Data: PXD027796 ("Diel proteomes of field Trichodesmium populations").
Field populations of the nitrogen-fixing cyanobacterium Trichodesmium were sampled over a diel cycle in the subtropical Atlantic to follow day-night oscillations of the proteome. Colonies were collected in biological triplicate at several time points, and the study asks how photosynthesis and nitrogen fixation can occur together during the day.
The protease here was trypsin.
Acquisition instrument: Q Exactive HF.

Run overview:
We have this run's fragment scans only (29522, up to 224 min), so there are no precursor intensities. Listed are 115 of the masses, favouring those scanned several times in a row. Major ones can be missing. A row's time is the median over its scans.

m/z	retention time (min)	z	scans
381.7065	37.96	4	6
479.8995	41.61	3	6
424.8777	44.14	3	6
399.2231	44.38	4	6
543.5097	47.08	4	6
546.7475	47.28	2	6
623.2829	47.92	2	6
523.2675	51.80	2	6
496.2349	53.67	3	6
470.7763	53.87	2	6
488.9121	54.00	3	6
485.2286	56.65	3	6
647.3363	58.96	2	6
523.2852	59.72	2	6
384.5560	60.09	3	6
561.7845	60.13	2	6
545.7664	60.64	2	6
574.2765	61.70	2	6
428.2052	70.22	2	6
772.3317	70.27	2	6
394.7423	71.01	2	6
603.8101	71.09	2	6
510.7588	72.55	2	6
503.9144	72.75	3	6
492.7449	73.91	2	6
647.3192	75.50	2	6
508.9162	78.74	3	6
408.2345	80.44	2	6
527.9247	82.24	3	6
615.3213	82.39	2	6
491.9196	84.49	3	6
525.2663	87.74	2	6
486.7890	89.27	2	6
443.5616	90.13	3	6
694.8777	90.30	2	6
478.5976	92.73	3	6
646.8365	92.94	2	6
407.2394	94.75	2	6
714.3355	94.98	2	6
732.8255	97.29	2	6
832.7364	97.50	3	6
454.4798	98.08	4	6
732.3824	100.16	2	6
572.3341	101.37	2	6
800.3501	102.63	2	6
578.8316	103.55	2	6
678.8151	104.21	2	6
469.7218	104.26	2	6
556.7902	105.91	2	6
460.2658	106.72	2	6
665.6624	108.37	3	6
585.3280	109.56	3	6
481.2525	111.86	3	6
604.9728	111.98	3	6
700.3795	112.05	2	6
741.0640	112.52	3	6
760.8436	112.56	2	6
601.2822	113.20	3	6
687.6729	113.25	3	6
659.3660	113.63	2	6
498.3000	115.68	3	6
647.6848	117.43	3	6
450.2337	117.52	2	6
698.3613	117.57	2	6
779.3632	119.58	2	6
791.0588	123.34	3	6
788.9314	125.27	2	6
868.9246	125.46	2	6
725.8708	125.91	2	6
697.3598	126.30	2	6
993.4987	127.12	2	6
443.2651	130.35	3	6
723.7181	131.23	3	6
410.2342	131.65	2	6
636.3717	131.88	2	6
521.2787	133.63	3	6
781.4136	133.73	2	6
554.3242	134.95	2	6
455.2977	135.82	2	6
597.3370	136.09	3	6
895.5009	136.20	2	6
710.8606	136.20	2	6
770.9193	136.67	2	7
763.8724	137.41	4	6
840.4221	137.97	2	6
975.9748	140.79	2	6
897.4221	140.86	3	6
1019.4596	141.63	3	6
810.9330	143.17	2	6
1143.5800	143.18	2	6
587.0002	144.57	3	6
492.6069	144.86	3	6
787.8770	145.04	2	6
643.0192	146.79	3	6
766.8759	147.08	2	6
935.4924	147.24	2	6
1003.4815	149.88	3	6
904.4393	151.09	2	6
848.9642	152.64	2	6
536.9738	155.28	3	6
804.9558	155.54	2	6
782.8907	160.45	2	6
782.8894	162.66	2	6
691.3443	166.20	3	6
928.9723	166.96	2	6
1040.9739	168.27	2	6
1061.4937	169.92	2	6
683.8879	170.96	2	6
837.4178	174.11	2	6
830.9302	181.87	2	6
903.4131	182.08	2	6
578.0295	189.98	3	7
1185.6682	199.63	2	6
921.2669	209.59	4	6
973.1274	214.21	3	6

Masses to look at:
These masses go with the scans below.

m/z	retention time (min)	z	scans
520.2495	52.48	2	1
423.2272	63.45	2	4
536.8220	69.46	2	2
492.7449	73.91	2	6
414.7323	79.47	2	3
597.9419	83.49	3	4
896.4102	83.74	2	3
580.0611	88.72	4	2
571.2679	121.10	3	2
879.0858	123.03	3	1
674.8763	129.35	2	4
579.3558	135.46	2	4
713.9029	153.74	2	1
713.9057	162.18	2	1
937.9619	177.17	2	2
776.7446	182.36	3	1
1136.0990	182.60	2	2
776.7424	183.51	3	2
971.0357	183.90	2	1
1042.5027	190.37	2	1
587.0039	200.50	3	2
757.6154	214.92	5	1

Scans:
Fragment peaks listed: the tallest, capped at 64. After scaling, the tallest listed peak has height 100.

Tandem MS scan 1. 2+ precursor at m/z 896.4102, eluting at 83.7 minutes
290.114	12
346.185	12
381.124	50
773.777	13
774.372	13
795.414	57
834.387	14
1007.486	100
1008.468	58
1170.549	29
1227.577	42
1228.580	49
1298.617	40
Rank 1: YGC(+57.02)IAGYPDGTYKGNR
Estimated probability: 90%
Fragment matches:
- 346.19: y3
- 381.12: b3
- 795.41: y7
- 1007.49: y9
- 1170.55: y10
- 1227.58: y11
- 1228.58: y11 13C
- 1298.62: y12

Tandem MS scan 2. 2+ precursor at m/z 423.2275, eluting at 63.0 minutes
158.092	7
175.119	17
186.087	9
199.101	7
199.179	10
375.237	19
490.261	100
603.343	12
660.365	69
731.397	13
Rank 1: GGAGIDSLR
Estimated probability: 99%
Fragment matches:
- 158.09: a3
- 175.12: y1
- 186.09: b3
- 375.24: y3
- 490.26: y4
- 603.34: y5
- 660.37: y6
- 731.40: y7

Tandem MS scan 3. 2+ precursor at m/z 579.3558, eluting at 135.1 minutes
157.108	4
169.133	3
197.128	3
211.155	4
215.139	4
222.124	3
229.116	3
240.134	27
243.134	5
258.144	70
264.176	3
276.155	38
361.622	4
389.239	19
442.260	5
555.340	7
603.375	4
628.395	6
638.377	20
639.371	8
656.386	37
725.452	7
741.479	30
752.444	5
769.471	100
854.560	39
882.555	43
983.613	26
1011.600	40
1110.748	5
Rank 1: RVWITLLEK
Estimated probability: 99%
Fragment matches:
- 197.13: internal-IT-H2O
- 215.14: internal-IT
- 243.13: internal-LE
- 258.14: y2-H2O
- 276.16: y2
- 389.24: y3
- 442.26: b3
- 555.34: b4
- 603.38: y5
- 628.40: a5
- 638.38: b5-H2O
- 656.39: b5
- 741.48: a6
- 752.44: b6-NH3
- 769.47: b6
- 854.56: a7
- 882.56: b7
- 1011.60: b8

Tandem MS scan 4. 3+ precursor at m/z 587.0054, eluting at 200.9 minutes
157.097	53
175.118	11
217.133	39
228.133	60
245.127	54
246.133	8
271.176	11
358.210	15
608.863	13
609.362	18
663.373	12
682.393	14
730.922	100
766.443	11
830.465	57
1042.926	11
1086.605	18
Rank 1: VGAAPFVLVVE(+14.02)AFNRR
Estimated probability: 55%
Runners-up: VGAAPFVLVVEAFNR(+14.02)R, 25%
The peaks do not settle the modification site.
Fragment matches (first sequence):
- 157.10: b2
- 175.12: y1
- 217.13: internal-PF-CO
- 228.13: b3
- 245.13: internal-PF
- 608.86: y10++
- 609.36: y10++ 13C
- 663.37: y5
- 682.39: y11++
- 730.92: y12++
- 766.44: y13++
- 830.47: y15++

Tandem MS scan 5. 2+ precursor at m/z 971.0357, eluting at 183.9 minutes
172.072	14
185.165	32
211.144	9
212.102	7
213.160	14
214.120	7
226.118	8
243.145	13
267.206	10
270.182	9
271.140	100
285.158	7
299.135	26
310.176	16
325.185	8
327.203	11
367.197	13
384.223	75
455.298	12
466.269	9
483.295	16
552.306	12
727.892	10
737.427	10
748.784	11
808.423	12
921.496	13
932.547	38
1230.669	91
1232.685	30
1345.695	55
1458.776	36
Rank 1: LVNGVLDPSNPILAN(+0.98)IYK
Estimated probability: 80%
Fragment matches:
- 172.07: internal-NG
- 185.17: a2
- 211.14: internal-PI
- 212.10: internal-NP
- 213.16: b2
- 214.12: internal-VN
- 270.18: internal-GVL
- 271.14: internal-VNG
- 299.14: internal-PSN
- 310.18: y2
- 325.19: internal-NPI
- 327.20: b3
- 367.20: b4-NH3
- 384.22: b4
- 455.30: a5
- 466.27: b5-NH3
- 483.30: b5
- 932.55: y8
- 1230.67: y11
- 1345.70: y12
- 1458.78: y13

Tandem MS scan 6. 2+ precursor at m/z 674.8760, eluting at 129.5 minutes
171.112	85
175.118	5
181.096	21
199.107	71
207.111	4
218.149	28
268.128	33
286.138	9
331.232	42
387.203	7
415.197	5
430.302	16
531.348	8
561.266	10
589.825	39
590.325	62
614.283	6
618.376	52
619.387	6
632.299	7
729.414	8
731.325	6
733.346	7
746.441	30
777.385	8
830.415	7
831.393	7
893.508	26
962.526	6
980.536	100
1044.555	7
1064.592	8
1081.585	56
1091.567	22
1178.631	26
Rank 1: GIPTSFQSTVLAK
Estimated probability: 99%
Fragment matches:
- 171.11: b2
- 181.10: internal-PT-H2O
- 199.11: internal-PT
- 218.15: y2
- 268.13: internal-PTS-H2O
- 286.14: internal-PTS
- 331.23: y3
- 430.30: y4
- 531.35: y5
- 561.27: internal-PTSFQ
- 589.83: y11++
- 618.38: y6
- 729.41: y7-NH3
- 746.44: y7
- 893.51: y8
- 962.53: y9-H2O
- 980.54: y9
- 1081.59: y10
- 1178.63: y11

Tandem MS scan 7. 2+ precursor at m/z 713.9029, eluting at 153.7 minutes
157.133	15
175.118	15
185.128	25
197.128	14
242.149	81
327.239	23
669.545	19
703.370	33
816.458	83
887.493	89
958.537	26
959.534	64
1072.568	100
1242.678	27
Rank 1: LAGLNAAIQTIE(+57.02)R
Estimated probability: 70%
Fragment matches:
- 157.13: a2
- 175.12: y1
- 185.13: b2
- 242.15: b3
- 703.37: y5
- 816.46: y6
- 887.49: y7
- 958.54: y8
- 1072.57: y9
- 1242.68: y11

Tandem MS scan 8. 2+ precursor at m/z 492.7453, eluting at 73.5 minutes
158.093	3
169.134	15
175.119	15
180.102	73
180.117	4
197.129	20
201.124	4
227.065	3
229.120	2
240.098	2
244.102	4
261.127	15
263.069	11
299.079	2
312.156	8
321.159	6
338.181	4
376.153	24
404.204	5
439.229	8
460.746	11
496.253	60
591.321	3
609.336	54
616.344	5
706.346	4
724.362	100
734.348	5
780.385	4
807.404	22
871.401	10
Rank 1: LM(+15.99)DIGTYR
Estimated probability: 99%
Fragment matches:
- 158.09: y1-NH3
- 175.12: y1
- 197.13: b2-CH4SO
- 201.12: internal-DI-CO
- 229.12: internal-DI
- 261.13: b2
- 263.07: internal-M(+15.99)D
- 312.16: b3-CH4SO
- 321.16: y2-NH3
- 338.18: y2
- 376.15: b3
- 439.23: y3
- 460.75: precursor-CH4SO++
- 496.25: y4
- 591.32: y5-H2O
- 609.34: y5
- 706.35: y6-H2O
- 724.36: y6
- 807.40: y7-CH4SO
- 871.40: y7

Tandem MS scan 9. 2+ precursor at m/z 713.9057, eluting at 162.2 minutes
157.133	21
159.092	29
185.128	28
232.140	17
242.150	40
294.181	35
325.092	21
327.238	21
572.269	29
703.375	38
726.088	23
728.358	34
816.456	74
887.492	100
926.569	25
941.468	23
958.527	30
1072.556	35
Rank 1: LAGLNAAIQTIE(+57.02)R
Estimated probability: 40%
Fragment matches:
- 157.13: a2
- 185.13: b2
- 242.15: b3
- 703.38: y5
- 816.46: y6
- 887.49: y7
- 958.53: y8

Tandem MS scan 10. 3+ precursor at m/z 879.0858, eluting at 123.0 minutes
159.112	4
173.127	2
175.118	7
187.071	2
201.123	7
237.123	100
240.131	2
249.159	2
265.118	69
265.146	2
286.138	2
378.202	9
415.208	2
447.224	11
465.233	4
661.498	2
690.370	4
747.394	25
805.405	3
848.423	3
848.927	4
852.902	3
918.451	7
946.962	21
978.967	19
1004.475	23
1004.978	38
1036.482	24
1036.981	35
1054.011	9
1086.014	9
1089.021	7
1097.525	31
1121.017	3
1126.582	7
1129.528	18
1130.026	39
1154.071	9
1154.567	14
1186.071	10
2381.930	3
Rank 1: TYISVDGGM(+15.99)SDNPRPITYQSVYR
Estimated probability: 90%
Fragment matches:
- 173.13: internal-IS-CO
- 175.12: y1
- 201.12: internal-IS
- 237.12: a2
- 265.12: b2
- 378.20: b3
- 447.22: b4-H2O
- 465.23: b4
- 690.37: y11++
- 747.39: y12++
- 848.42: y14++
- 848.93: y14++ 13C
- 946.96: y17-CH4SO++
- 978.97: y17++
- 1004.48: y18-CH4SO++
- 1004.98: y18-CH4SO++ 13C
- 1036.48: y18++
- 1036.98: y18++ 13C
- 1054.01: y19-CH4SO++
- 1086.01: y19++
- 1097.53: y20-CH4SO++
- 1121.02: y20-NH3++
- 1126.58: y9
- 1129.53: y20++
- 1130.03: y20++ 13C
- 1154.07: y21-CH4SO++
- 1154.57: y21-CH4SO++ 13C
- 1186.07: y21++

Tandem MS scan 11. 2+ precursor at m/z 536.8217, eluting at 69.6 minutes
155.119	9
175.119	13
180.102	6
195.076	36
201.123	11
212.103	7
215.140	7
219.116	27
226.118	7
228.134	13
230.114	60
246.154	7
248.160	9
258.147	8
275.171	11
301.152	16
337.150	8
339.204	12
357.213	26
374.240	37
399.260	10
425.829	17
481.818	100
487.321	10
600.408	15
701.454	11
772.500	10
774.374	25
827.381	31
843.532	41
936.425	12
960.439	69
Rank 1: TQAATLIVQK
Estimated probability: 99%
Fragment matches:
- 212.10: b2-H2O
- 230.11: b2
- 258.15: y2-NH3
- 275.17: y2
- 301.15: b3
- 357.21: y3-NH3
- 374.24: y3
- 399.26: internal-ATLI
- 487.32: y4
- 600.41: y5
- 701.45: y6
- 772.50: y7
- 843.53: y8

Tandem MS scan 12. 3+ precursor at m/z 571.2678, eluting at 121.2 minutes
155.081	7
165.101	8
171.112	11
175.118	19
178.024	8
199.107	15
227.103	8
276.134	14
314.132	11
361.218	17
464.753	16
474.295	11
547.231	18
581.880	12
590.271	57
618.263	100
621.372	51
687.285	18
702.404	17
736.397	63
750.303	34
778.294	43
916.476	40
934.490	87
Rank 1: RC(+57.02)ETAC(+57.02)PTDFLSVR
Estimated probability: 99%
Fragment matches:
- 171.11: internal-PT-CO
- 175.12: y1
- 199.11: internal-PT
- 314.13: internal-PTD
- 361.22: y3
- 474.30: y4
- 547.23: b4
- 590.27: a5
- 618.26: b5
- 621.37: y5
- 736.40: y6
- 750.30: a6
- 778.29: b6
- 916.48: y8-H2O
- 934.49: y8

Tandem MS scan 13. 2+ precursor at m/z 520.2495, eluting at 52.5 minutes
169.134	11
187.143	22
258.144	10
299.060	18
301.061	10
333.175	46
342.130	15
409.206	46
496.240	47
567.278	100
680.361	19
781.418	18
Rank 1: EETIAYGEK
Estimated probability: 99%
Fragment matches:
- 258.14: y2-H2O
- 333.18: y3
- 342.13: b3-H2O
- 496.24: y4
- 567.28: y5
- 680.36: y6

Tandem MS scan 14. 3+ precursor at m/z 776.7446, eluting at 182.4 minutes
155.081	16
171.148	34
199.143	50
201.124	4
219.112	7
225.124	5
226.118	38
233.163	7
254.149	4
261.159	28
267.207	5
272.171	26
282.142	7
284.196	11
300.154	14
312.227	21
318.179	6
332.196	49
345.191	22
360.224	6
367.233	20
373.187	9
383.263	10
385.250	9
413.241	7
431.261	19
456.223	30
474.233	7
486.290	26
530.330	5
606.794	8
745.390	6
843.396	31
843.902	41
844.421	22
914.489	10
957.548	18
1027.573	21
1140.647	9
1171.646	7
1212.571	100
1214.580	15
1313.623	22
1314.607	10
Rank 1: VVLFALPGAFTPTC(+57.02)SSTH(+57.02)LPR
Estimated probability: 35%
Fragment matches:
- 171.15: a2
- 199.14: b2
- 226.12: internal-PGA
- 272.17: y2
- 282.14: internal-TPT-H2O
- 300.15: internal-TPT
- 312.23: b3
- 332.20: internal-LFA
- 360.22: internal-VLF
- 373.19: internal-PGAF
- 385.25: y3
- 431.26: internal-VLFA
- 474.23: internal-PGAFT
- 530.33: b5
- 606.79: y10++
- 843.40: y15++
- 843.90: y15++ 13C
- 1212.57: y10
- 1313.62: y11

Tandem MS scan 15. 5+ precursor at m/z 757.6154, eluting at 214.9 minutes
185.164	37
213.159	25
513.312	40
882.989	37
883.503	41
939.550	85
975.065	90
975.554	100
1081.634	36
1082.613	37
Rank 1: IVM(+15.99)TPHLGASTAEAQVNVAIDVAEQIRDVLLGLPAR
Estimated probability: 60%
Fragment matches:
- 185.16: a2
- 213.16: b2
- 513.31: y5
- 882.99: y16++
- 939.55: y17++
- 975.07: y18++
- 1081.63: y20++

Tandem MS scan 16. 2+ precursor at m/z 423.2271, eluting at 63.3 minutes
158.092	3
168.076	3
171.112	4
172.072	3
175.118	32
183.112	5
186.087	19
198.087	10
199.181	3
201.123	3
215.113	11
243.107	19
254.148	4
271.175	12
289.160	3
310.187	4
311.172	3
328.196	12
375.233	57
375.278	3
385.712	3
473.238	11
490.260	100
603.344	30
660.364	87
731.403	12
Same precursor as scan 2 and at about the same time. The peaks in common include that scan's b3, y1, y3, y4, y5, y6 and y7.
Rank 1: GGAGIDSLR
Estimated probability: 99%
Fragment matches:
- 158.09: a3
- 168.08: b3-H2O
- 171.11: internal-GI
- 175.12: y1
- 183.11: internal-SL-H2O
- 186.09: b3
- 201.12: internal-SL
- 215.11: a4
- 243.11: b4
- 271.18: y2-NH3
- 375.23: y3
- 385.71: y8-H2O++
- 473.24: y4-NH3
- 490.26: y4
- 603.34: y5
- 660.36: y6
- 731.40: y7

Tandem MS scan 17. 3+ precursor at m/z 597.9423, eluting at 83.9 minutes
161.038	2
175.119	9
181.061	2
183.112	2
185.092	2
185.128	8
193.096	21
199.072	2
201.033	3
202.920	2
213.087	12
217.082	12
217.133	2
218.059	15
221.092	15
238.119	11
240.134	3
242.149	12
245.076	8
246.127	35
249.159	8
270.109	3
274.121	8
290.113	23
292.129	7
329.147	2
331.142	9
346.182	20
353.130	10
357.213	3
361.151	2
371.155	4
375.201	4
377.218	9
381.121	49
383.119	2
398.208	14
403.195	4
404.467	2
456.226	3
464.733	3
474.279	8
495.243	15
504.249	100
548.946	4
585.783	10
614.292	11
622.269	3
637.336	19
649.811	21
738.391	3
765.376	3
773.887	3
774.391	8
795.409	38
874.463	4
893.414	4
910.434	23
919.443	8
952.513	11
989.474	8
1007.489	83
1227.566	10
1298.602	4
Same neutral mass as scan 1, in a different charge state and at about the same time. Shared peaks include scan 1's b3, y3, y7, y9, y11 and y12.
Rank 1: YGC(+57.02)IAGYPDGTYKGNR
Estimated probability: 99%
Fragment matches:
- 175.12: y1
- 185.09: internal-PD-CO
- 185.13: internal-IA
- 193.10: a2
- 213.09: internal-PD
- 218.06: internal-GC(+57.02)
- 221.09: b2
- 242.15: internal-IAG
- 246.13: internal-C(+57.02)I-CO
- 270.11: internal-PDG
- 274.12: internal-C(+57.02)I
- 292.13: internal-AGY
- 331.14: internal-GC(+57.02)I
- 346.18: y3
- 353.13: a3
- 371.16: internal-PDGT
- 381.12: b3
- 398.21: y7++
- 474.28: y4
- 495.24: y9-H2O++
- 504.25: y9++
- 585.78: y10++
- 614.29: y11++
- 622.27: b6
- 637.34: y5
- 649.81: y12++
- 738.39: y6
- 795.41: y7
- 893.41: y8-NH3
- 910.43: y8
- 989.47: y9-H2O
- 1007.49: y9
- 1227.57: y11
- 1298.60: y12

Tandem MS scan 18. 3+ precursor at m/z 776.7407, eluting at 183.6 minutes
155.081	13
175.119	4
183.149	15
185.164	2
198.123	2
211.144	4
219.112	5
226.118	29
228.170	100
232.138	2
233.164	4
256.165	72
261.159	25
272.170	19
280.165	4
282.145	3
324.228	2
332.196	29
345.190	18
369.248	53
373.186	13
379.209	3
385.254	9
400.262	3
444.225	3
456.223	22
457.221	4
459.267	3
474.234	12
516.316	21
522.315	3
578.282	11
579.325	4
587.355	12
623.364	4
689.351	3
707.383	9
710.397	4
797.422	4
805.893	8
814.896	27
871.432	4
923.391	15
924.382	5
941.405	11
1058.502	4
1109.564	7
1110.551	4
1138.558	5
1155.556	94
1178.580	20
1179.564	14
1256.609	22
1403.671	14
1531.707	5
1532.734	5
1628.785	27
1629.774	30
Rank 1: (+57.02)-VVLFALPGAFTPTC(+57.02)SSTHLPR
Estimated probability: 75%
Fragment matches:
- 155.08: internal-PG
- 175.12: y1
- 183.15: internal-LP-CO
- 211.14: internal-LP
- 219.11: internal-FA
- 226.12: internal-PGA
- 228.17: a2
- 233.16: internal-LF-CO
- 256.17: b2
- 261.16: internal-LF
- 272.17: y2
- 332.20: internal-LFA
- 369.25: b3
- 373.19: internal-PGAF
- 385.25: y3
- 474.23: internal-PGAFT
- 516.32: b4
- 522.32: y4
- 578.28: y10++
- 587.36: b5
- 623.36: y5
- 710.40: y6
- 797.42: y7
- 805.89: y15-H2O++
- 814.90: y15++
- 871.43: y16++
- 1058.50: y9
- 1155.56: y10
- 1256.61: y11
- 1403.67: y12
- 1628.79: y15
- 1629.77: y15 13C

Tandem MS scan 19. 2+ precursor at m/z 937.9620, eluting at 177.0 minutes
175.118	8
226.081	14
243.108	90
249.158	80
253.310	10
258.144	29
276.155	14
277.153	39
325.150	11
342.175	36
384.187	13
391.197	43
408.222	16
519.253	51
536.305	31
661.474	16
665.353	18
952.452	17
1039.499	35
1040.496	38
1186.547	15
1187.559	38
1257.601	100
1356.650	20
Rank 1: YINQVAFSSAEEFIEK
Estimated probability: 99%
Fragment matches:
- 243.11: internal-NQ
- 249.16: a2
- 258.14: y2-H2O
- 276.16: y2
- 277.15: b2
- 342.18: internal-NQV
- 391.20: b3
- 519.25: b4
- 536.31: y4
- 665.35: y5
- 952.45: y8
- 1039.50: y9
- 1040.50: y9 13C
- 1186.55: y10
- 1257.60: y11
- 1356.65: y12

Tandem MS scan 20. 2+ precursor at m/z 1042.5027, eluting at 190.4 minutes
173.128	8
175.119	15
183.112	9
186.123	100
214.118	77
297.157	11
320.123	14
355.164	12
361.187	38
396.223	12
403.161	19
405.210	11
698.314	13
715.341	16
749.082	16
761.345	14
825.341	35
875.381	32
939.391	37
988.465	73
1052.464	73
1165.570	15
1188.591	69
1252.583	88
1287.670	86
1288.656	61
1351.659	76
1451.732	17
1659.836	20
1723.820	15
Rank 1: NVFGDTVVSIVSGMSE(+57.02)TER
Estimated probability: 20%
Runners-up: NVFGDTVVSIVSGM(+57.02)SETER, 15%
The peaks do not settle the modification site.
Fragment matches (first sequence):
- 175.12: y1
- 186.12: a2
- 214.12: b2
- 320.12: internal-FGD
- 361.19: b3
- 405.21: y3
- 715.34: b7-H2O
- 1052.46: y9
- 1252.58: y11
- 1351.66: y12
- 1723.82: y16

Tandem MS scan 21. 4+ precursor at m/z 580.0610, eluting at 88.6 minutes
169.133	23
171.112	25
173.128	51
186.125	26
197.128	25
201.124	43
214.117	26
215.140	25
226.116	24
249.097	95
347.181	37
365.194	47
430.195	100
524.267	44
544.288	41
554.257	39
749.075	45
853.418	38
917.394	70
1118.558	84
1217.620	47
Rank 1: no confident match

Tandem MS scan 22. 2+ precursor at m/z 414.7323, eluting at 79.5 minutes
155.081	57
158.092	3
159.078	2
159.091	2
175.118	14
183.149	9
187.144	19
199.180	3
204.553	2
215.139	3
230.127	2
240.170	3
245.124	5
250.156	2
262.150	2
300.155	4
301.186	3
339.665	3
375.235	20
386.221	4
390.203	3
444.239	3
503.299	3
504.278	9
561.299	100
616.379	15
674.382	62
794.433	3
Rank 1: GPLGELSR
Estimated probability: 99%
Fragment matches:
- 155.08: b2
- 158.09: y1-NH3
- 175.12: y1
- 240.17: a3
- 245.12: y2-NH3
- 250.16: b3-H2O
- 262.15: y2
- 300.16: internal-LGE
- 375.24: y3
- 386.22: y7++
- 504.28: y4
- 561.30: y5
- 674.38: y6

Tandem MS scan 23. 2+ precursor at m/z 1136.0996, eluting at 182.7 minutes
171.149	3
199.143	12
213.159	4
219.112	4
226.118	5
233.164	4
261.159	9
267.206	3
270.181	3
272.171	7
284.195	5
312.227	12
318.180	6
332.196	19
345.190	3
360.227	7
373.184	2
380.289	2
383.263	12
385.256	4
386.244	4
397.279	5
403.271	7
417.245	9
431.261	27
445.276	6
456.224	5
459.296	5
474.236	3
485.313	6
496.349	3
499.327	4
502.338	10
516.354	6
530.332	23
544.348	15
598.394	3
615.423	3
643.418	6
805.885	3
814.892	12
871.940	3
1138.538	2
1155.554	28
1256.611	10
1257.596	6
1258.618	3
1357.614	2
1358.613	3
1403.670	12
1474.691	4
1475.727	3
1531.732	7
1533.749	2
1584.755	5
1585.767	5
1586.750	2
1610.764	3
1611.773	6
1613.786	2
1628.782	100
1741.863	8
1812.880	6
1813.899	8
Rank 1: VVLFALPGAFTPTC(+57.02)SSTHLPR
Estimated probability: 99%
Fragment matches:
- 171.15: a2
- 199.14: b2
- 213.16: internal-VL
- 219.11: internal-FA
- 226.12: internal-PGA
- 233.16: internal-LF-CO
- 261.16: internal-LF
- 272.17: y2
- 312.23: b3
- 332.20: internal-LFA
- 360.23: internal-VLF
- 373.18: internal-PGAF
- 385.26: y3
- 431.26: internal-VLFA
- 459.30: b4
- 474.24: internal-PGAFT
- 502.34: a5
- 530.33: b5
- 615.42: a6
- 643.42: b6
- 805.89: y15-H2O++
- 814.89: y15++
- 1138.54: y10-NH3
- 1155.55: y10
- 1256.61: y11
- 1403.67: y12
- 1531.73: y14
- 1610.76: y15-H2O
- 1611.77: y15-H2O 13C
- 1628.78: y15
- 1741.86: y16

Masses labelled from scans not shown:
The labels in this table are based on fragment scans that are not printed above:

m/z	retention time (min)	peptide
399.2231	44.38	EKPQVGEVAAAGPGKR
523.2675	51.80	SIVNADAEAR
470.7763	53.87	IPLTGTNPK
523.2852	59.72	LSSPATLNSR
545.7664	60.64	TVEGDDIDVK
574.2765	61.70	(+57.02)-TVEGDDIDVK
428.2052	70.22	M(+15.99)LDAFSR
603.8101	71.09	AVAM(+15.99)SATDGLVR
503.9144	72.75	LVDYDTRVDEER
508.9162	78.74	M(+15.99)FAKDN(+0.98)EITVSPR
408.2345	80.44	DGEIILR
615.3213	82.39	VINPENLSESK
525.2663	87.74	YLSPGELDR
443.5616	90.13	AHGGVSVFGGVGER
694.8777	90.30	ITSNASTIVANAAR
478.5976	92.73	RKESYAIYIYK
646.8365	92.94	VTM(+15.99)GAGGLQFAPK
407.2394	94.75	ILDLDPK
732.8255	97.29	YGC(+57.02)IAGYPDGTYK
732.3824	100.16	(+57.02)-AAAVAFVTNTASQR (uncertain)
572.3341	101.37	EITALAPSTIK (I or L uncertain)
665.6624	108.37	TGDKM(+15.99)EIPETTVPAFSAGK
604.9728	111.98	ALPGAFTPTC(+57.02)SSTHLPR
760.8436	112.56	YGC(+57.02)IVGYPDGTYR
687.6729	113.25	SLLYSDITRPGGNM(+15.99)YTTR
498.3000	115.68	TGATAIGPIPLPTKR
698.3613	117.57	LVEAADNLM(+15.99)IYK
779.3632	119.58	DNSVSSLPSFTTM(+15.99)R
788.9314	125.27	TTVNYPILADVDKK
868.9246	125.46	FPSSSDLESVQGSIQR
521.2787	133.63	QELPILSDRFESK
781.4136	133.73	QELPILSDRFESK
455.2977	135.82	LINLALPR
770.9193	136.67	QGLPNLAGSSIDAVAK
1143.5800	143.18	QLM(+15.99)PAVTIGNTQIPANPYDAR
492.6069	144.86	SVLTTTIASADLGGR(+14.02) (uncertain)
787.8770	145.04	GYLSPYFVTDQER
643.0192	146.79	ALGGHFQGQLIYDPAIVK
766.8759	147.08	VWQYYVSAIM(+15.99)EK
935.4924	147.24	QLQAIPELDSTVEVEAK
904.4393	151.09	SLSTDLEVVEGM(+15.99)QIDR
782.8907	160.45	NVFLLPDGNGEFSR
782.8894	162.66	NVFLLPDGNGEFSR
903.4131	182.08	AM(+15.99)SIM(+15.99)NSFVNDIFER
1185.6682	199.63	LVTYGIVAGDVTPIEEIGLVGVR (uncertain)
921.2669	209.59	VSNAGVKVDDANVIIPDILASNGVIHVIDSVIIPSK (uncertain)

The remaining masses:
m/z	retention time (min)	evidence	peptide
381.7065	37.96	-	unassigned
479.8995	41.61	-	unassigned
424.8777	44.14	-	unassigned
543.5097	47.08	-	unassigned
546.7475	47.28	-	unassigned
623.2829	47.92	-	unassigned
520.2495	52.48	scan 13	EETIAYGEK
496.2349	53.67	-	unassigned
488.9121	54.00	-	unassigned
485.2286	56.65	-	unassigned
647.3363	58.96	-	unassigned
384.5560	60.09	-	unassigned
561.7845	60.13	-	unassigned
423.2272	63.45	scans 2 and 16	GGAGIDSLR
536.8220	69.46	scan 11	TQAATLIVQK
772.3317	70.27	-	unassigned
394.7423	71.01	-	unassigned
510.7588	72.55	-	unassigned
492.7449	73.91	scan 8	LM(+15.99)DIGTYR
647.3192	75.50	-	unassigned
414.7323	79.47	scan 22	GPLGELSR
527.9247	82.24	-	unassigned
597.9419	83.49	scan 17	YGC(+57.02)IAGYPDGTYKGNR
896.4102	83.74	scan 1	YGC(+57.02)IAGYPDGTYKGNR
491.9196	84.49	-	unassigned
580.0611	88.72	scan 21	unassigned
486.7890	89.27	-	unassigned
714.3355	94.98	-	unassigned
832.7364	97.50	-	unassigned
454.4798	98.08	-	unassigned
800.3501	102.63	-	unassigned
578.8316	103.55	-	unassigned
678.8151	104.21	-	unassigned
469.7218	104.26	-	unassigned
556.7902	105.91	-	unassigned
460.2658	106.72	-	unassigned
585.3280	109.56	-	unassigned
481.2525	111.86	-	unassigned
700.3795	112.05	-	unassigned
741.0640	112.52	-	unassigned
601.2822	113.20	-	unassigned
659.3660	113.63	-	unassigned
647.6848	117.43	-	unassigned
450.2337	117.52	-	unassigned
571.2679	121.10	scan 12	RC(+57.02)ETAC(+57.02)PTDFLSVR
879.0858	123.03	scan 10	TYISVDGGM(+15.99)SDNPRPITYQSVYR
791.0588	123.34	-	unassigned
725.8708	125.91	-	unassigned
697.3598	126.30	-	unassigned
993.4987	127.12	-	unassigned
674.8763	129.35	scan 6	GIPTSFQSTVLAK
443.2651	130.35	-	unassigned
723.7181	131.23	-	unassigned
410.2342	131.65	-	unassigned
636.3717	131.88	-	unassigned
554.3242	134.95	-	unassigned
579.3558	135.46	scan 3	RVWITLLEK
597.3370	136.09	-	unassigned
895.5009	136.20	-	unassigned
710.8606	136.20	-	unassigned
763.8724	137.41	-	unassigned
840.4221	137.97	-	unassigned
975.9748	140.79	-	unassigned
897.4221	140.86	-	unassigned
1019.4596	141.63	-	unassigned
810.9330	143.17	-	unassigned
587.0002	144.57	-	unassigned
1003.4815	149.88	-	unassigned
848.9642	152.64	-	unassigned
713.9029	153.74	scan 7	LAGLNAAIQTIE(+57.02)R (uncertain)
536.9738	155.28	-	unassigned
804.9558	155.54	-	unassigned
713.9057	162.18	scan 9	LAGLNAAIQTIE(+57.02)R (only a guess)
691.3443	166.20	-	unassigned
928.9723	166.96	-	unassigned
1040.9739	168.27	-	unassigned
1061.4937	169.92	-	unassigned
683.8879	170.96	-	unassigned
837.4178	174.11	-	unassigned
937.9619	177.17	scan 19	YINQVAFSSAEEFIEK
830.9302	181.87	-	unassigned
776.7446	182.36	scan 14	VVLFALPGAFTPTC(+57.02)SSTH(+57.02)LPR (only a guess)
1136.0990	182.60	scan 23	VVLFALPGAFTPTC(+57.02)SSTHLPR
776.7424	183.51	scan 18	(+57.02)-VVLFALPGAFTPTC(+57.02)SSTHLPR (uncertain)
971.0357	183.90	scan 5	LVNGVLDPSNPILAN(+0.98)IYK (uncertain)
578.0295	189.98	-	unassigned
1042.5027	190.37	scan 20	NVFGDTVVSIVSGMSE(+57.02)TER (only a guess)
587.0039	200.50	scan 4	VGAAPFVLVVE(+14.02)AFNRR (uncertain)
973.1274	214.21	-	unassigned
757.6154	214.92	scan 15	IVM(+15.99)TPHLGASTAEAQVNVAIDVAEQIRDVLLGLPAR (uncertain)